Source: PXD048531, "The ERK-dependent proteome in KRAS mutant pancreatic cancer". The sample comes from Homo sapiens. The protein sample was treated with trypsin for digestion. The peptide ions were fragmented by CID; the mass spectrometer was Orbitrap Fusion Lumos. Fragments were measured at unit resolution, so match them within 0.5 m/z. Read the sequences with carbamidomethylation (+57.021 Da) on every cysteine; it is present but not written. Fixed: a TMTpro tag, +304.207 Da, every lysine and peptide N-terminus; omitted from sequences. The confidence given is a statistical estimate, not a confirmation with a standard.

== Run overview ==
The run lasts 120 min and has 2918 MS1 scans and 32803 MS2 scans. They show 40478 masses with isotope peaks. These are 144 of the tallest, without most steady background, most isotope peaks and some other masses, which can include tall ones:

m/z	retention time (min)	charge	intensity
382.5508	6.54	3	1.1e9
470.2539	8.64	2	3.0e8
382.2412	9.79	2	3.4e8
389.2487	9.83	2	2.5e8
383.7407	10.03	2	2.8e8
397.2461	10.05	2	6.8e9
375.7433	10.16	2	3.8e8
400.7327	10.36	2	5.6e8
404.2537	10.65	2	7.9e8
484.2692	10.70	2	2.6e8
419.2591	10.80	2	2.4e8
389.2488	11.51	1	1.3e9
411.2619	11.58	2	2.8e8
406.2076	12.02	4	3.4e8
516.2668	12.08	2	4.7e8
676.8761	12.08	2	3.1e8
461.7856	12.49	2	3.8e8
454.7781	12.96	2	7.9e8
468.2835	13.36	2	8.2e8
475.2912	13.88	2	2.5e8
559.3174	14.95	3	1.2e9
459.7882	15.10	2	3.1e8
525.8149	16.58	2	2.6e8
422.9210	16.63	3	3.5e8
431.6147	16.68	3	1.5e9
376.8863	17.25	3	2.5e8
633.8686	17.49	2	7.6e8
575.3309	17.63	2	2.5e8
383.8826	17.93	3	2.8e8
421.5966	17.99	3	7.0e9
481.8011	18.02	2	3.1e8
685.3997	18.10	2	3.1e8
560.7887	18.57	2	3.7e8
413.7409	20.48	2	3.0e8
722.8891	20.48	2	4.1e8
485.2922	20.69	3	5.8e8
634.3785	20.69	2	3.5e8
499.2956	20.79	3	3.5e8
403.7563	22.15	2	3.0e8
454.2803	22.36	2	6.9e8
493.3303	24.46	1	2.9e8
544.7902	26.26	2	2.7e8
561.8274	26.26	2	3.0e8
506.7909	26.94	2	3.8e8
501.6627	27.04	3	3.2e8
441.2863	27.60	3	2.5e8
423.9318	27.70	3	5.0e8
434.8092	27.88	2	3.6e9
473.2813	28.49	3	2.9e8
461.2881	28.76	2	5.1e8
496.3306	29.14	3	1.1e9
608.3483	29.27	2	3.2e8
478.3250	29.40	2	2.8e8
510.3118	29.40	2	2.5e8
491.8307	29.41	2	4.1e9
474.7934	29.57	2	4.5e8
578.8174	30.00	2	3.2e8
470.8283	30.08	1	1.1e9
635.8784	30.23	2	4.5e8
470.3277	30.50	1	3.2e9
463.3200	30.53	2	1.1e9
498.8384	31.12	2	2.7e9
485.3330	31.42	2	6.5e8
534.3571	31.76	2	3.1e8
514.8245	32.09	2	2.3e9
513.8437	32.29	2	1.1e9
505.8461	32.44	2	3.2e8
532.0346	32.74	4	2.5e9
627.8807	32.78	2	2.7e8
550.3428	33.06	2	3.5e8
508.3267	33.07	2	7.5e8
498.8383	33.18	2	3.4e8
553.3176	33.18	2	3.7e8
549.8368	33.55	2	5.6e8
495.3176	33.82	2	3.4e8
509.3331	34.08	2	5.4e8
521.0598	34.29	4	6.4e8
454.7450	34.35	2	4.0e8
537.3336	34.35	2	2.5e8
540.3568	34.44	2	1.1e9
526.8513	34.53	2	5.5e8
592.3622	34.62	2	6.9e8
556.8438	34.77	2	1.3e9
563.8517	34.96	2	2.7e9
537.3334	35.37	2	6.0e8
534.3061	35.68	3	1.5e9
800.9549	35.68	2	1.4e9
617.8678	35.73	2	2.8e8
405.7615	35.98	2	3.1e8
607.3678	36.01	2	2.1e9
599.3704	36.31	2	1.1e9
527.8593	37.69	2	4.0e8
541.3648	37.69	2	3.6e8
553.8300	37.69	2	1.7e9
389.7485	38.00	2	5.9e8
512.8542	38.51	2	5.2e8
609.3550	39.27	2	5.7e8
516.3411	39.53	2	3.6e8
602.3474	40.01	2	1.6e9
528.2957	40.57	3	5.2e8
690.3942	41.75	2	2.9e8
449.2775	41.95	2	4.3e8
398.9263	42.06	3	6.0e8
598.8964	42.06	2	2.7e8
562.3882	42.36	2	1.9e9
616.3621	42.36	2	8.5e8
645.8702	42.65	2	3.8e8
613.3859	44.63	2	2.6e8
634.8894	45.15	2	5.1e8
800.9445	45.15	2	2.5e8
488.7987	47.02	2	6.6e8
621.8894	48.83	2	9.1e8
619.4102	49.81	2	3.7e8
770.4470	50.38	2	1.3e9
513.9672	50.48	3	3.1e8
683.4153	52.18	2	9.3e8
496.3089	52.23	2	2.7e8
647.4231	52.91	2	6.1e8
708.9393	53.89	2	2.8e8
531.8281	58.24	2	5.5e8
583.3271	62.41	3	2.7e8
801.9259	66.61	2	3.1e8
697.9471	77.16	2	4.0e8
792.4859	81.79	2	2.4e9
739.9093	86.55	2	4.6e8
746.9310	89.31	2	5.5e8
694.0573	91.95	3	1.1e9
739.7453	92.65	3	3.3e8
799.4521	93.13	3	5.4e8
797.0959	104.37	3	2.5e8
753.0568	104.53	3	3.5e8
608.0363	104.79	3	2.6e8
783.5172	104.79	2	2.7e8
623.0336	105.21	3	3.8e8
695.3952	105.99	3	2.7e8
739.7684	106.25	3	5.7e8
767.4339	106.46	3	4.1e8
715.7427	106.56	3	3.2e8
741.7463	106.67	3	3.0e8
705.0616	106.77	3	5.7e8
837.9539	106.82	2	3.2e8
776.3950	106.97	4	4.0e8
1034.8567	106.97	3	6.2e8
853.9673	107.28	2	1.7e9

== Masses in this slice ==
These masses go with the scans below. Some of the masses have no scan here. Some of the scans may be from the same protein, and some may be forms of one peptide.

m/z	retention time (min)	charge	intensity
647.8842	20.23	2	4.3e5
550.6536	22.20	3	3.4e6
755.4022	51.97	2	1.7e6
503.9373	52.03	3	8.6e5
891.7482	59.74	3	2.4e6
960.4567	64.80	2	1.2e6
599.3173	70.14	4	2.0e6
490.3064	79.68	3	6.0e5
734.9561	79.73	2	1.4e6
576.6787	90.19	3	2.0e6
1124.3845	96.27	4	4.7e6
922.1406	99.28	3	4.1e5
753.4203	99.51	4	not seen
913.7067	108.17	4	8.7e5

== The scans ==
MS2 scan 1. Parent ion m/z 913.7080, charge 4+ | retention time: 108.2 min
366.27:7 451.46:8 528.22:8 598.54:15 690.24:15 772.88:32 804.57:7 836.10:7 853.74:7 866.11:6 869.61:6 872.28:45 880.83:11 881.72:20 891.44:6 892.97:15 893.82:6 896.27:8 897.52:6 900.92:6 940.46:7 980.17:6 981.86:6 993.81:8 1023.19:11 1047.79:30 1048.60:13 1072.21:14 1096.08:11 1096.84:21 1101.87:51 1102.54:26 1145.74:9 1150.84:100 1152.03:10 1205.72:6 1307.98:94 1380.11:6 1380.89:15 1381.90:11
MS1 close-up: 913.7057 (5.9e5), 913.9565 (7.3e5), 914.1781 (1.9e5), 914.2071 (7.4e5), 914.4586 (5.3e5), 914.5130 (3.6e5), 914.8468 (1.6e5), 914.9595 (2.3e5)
Sequence: no confident match

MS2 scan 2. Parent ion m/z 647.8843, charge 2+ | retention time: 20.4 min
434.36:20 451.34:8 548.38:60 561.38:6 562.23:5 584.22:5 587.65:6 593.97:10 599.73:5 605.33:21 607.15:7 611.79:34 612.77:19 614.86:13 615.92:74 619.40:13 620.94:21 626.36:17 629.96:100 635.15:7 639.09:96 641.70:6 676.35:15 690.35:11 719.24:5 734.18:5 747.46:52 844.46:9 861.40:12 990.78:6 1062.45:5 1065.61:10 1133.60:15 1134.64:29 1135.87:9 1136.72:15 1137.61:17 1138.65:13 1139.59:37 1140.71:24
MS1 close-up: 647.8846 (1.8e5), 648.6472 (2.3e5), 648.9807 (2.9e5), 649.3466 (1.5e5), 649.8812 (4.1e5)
Sequence: QDGPAAK
Probability correct: 70%
Source protein: G-patch domain and KOW motifs-containing protein (GPKOW, Q92917), if the peptide is right
Fragment matches:
451.34 → y1
690.35 → y4
747.46 → y5
548.38 → b2
605.33 → b3
844.46 → b6
434.36 → y1-NH3
639.09 → precursor-H2O^2

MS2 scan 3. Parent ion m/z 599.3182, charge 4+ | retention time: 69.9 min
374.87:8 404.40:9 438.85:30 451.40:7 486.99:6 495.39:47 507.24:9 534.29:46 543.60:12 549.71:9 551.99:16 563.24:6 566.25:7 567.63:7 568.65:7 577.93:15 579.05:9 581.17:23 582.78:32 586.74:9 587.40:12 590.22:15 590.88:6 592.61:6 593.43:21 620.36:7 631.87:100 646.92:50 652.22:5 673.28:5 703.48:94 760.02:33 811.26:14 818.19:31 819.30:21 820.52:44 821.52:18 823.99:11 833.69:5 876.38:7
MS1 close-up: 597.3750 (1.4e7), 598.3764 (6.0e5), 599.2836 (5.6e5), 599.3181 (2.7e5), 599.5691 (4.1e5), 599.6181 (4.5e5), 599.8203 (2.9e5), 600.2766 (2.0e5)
Sequence: VSEQQLLEDCGIHLGVHR
Probability correct: 90%
Source protein: NAD(+) hydrolase SARM1 (SARM1, Q6SZW1)
Fragment matches:
581.17 → y5
582.78 → y10^2
646.92 → y11^2
703.48 → y12^2
760.02 → y13^2
507.24 → y13^3
823.99 → y14^2
549.71 → y14^3
404.40 → b1
620.36 → b3
374.87 → b4^2
876.38 → b5
551.99 → b7^2

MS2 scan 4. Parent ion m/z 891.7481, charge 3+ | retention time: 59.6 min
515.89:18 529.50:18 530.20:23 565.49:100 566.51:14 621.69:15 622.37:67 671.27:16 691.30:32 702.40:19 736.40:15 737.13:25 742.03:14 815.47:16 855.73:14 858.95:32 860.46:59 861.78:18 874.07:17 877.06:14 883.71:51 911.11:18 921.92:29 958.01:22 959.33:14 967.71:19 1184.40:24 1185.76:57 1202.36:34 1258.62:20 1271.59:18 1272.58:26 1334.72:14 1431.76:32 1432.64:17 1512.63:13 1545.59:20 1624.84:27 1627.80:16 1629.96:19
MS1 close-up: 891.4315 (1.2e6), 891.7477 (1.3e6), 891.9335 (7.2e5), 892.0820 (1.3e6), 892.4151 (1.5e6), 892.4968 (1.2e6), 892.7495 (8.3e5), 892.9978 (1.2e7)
Sequence: ATGQVCHALCSPEGCWGPEPR
Probability correct: 70%
Source protein: Epidermal growth factor receptor (EGFR, P00533), if the peptide is right
Fragment matches:
1184.40 → y10
1271.59 → y11
1431.76 → y12
877.06 → y15^2
530.20 → b7^2
565.49 → b8^2
736.40 → b11-H2O^2
958.01 → b15-H2O^2
1432.64 → y12+i

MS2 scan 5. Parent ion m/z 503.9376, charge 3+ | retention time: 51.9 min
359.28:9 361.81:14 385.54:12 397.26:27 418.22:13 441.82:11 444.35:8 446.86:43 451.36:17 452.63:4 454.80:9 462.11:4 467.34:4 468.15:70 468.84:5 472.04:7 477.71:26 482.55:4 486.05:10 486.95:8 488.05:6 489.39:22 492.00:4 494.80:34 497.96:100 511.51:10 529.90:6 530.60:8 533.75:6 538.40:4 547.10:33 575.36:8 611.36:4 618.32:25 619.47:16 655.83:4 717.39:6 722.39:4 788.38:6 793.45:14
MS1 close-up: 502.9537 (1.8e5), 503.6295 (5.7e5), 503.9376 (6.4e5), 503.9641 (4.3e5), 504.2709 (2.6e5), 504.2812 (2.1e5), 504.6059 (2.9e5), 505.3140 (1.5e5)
Sequence: GNVFAVEAENR
Probability correct: 99%
Source protein: 3'-5' RNA helicase YTHDC2 (YTHDC2, Q9H6S0)
Fragment matches:
418.22 → y3
489.39 → y4
618.32 → y5
717.39 → y6
359.28 → y6^2
788.38 → y7
468.15 → y8^2
575.36 → b3
722.39 → b4
793.45 → b5
397.26 → b5^2
446.86 → b6^2
511.51 → b7^2
547.10 → b8^2
611.36 → b9^2
497.96 → precursor-H2O^3

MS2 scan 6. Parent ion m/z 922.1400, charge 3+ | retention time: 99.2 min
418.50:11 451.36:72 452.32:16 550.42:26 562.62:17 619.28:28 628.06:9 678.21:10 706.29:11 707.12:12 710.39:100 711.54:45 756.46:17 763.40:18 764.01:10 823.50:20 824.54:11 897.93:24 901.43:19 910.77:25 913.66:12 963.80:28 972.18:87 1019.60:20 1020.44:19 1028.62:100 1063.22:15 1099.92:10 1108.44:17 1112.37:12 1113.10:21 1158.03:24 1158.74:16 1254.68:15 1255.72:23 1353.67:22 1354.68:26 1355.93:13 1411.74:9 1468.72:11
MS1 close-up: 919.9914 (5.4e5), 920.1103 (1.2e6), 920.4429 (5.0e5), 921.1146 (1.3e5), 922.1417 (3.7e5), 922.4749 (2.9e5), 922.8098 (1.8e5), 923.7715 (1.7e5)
Sequence: LCGSGFQSIVNGCQEICVK
Probability correct: 90%
Source protein: 3-ketoacyl-CoA thiolase, mitochondrial (ACAA2, P42765)
Fragment matches:
451.36 → y1
550.42 → y2
710.39 → y3
823.50 → y4
1411.74 → y9
706.29 → y9^2
1254.68 → b9
628.06 → b9^2
1353.67 → b10
1108.44 → b17^2
1158.03 → b18^2
897.93 → b14-H2O^2
452.32 → y1+i
711.54 → y3+i
824.54 → y4+i

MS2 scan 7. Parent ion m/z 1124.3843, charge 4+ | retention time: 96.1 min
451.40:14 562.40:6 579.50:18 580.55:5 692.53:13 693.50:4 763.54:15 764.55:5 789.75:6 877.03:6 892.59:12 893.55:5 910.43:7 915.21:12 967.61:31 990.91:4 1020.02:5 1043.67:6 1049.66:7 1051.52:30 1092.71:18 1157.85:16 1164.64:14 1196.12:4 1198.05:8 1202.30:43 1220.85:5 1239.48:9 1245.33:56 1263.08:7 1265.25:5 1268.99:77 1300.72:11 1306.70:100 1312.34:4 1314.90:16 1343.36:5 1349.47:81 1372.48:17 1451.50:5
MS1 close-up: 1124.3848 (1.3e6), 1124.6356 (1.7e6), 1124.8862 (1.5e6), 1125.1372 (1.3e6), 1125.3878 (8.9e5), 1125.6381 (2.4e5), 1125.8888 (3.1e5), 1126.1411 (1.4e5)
Sequence: KKPTPIQLN(+0.98)PAPDGSAVNGTSSAETNLEALQK
Probability correct: 40%
Alternatives: KKPTPIQ(+0.98)LNPAPDGSAVNGTSSAETNLEALQK - 15%
Positional isomers that this scan does not fully resolve.
Source protein: Dual specificity mitogen-activated protein kinase kinase 1 (MAP2K1, Q02750), if the peptide is right
Fragment matches for the leading candidate:
451.40 → y1
579.50 → y2
692.53 → y3
763.54 → y4
892.59 → y5
1220.85 → y8
789.75 → b6^2
910.43 → b8^2
1051.52 → b11^2
1157.85 → b13^2
1265.25 → b16^2
1314.90 → b17^2
915.21 → b18^3
1092.71 → b24^3
562.40 → y2-NH3
967.61 → b9^2 or b20^3
580.55 → y2+i
693.50 → y3+i
764.55 → y4+i
893.55 → y5+i

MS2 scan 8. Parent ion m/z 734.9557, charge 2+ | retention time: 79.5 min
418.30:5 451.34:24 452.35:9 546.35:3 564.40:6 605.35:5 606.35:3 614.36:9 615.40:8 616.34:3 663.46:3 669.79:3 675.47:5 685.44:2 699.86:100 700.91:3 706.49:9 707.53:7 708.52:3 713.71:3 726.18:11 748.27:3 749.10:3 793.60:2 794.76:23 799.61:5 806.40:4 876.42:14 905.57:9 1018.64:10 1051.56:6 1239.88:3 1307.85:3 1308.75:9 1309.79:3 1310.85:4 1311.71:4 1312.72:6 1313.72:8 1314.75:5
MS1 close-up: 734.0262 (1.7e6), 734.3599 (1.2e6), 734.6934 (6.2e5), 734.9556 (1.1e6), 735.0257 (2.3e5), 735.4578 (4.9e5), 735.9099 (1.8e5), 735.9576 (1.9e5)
Sequence: LQEMVLK
Probability correct: 99%
Source protein: Vacuolar protein sorting-associated protein 37B (VPS37B, Q9H9H4)
Fragment matches:
451.34 → y1
564.40 → y2
663.46 → y3
1051.56 → y6
418.30 → b1
546.35 → b2
675.47 → b3
806.40 → b4
905.57 → b5
1018.64 → b6
726.18 → precursor-H2O^2
452.35 → y1+i

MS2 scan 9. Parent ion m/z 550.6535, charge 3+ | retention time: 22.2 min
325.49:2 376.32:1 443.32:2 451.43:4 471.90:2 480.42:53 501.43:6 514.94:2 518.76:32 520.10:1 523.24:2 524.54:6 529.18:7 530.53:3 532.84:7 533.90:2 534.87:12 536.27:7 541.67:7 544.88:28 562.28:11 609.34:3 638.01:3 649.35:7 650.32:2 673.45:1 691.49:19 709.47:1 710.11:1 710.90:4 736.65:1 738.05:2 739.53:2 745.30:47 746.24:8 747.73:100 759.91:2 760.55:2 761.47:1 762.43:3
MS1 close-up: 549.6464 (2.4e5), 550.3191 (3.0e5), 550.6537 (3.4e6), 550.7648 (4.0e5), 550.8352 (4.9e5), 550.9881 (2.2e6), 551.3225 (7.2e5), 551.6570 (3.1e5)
Sequence: AGEEGPRPTK
Probability correct: 99%
Source protein: Probable fibrosin-1 (FBRS, Q9HAH7)
Fragment matches:
451.43 → y1
649.35 → y3
480.42 → y6^2
609.34 → y8^2
638.01 → y9^2
562.28 → b3
691.49 → b4
501.43 → b7^2
650.32 → y3+i

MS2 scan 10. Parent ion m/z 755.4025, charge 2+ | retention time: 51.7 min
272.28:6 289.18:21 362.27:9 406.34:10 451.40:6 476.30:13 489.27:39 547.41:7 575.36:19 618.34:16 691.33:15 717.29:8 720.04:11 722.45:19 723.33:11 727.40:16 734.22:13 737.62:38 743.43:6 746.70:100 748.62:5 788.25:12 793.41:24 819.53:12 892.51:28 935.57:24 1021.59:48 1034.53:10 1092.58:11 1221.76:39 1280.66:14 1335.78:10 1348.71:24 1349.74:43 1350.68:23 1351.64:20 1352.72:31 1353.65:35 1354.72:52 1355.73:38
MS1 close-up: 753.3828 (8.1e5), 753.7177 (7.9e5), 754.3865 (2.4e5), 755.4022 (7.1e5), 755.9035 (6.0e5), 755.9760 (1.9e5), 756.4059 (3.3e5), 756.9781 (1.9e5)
Same neutral mass as scan 5, at another charge and at about the same time. The peaks in common include scan 5's b3, b4, b5, y4, y5 and y6.
Sequence: GNVFAVEAENR
Probability correct: 99%
Source protein: 3'-5' RNA helicase YTHDC2 (YTHDC2, Q9H6S0)
Fragment matches:
289.18 → y2
489.27 → y4
618.34 → y5
717.29 → y6
935.57 → y8
1034.53 → y9
362.27 → b1
476.30 → b2
575.36 → b3
722.45 → b4
793.41 → b5
892.51 → b6
1021.59 → b7
1092.58 → b8
1221.76 → b9
1335.78 → b10
272.28 → y2-NH3
547.41 → a3
746.70 → precursor-H2O^2
723.33 → b4+i

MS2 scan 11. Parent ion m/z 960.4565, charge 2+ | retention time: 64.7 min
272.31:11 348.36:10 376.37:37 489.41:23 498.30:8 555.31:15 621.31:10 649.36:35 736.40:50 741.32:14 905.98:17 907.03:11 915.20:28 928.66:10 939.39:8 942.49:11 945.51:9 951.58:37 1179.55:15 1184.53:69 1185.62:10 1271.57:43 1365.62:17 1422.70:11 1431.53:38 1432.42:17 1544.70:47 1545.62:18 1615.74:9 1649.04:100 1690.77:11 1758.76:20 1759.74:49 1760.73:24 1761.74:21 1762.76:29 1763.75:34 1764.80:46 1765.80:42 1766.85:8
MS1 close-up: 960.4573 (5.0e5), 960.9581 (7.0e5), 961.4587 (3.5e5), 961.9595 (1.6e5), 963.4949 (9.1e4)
Sequence: ALCSPEGCWGPEPR
Probability correct: 99%
Source protein: Epidermal growth factor receptor (EGFR, P00533)
Fragment matches:
272.31 → y2
498.30 → y4
555.31 → y5
741.32 → y6
1184.53 → y10
1271.57 → y11
1431.53 → y12
1544.70 → y13
376.37 → b1
489.41 → b2
649.36 → b3
736.40 → b4
1179.55 → b8
1365.62 → b9
1422.70 → b10
945.51 → b6-NH3
348.36 → a1
621.31 → a3
951.58 → precursor-H2O^2
1185.62 → y10+i
1432.42 → y12+i
1545.62 → y13+i

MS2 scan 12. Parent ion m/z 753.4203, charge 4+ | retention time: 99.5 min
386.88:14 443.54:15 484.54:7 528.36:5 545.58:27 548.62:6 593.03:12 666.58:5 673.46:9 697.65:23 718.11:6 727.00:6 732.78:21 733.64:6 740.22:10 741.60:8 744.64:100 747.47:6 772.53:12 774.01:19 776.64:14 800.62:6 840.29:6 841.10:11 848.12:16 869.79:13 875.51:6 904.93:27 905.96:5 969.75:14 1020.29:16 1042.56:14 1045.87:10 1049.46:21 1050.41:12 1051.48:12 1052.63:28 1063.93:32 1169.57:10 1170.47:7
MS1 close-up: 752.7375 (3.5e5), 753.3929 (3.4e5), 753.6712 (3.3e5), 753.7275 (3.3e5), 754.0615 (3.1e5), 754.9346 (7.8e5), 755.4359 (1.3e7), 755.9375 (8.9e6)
Sequence: AIIAVLSTEEQSAGLQQPSGIGQRPR
Probability correct: 99%
Source protein: 3'-5' RNA helicase YTHDC2 (YTHDC2, Q9H6S0)
Fragment matches:
484.54 → y9^2
548.62 → y10^2
697.65 → y13^2
732.78 → y14^2
776.64 → y15^2
840.29 → y16^2
904.93 → y17^2
969.75 → y18^2
1020.29 → y19^2
1063.93 → y20^2
1169.57 → y22^2
673.46 → b4
772.53 → b5
386.88 → b5^2
443.54 → b6^2
666.58 → b10^2
800.62 → b13-H2O^2
744.64 → a5

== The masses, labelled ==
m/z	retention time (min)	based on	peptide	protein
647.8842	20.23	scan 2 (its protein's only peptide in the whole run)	QDGPAAK (uncertain)	GPKOW, if the peptide is right (rests on one peptide)
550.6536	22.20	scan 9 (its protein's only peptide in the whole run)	AGEEGPRPTK	FBRS (rests on one peptide)
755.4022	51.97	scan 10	GNVFAVEAENR	YTHDC2
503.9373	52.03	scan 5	GNVFAVEAENR	YTHDC2
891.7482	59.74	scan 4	ATGQVCHALCSPEGCWGPEPR (uncertain)	EGFR, if the peptide is right
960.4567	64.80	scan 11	ALCSPEGCWGPEPR	EGFR
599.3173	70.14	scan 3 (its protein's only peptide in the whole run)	VSEQQLLEDCGIHLGVHR	SARM1 (rests on one peptide)
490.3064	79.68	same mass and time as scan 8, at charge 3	LQEMVLK	VPS37B
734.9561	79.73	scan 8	LQEMVLK	VPS37B
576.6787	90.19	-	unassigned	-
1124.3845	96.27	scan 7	KKPTPIQLN(+0.98)PAPDGSAVNGTSSAETNLEALQK (only a guess)	MAP2K1, if the peptide is right
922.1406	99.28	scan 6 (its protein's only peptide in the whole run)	LCGSGFQSIVNGCQEICVK	ACAA2 (rests on one peptide)
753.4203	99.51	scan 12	AIIAVLSTEEQSAGLQQPSGIGQRPR	YTHDC2
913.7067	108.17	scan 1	unassigned	-

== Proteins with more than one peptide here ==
- Scans 5, 10 and 12: 2 peptides of 3'-5' RNA helicase YTHDC2 (YTHDC2, Q9H6S0). These scans cover residues 151-161 and 1155-1180 of its 1430 residues.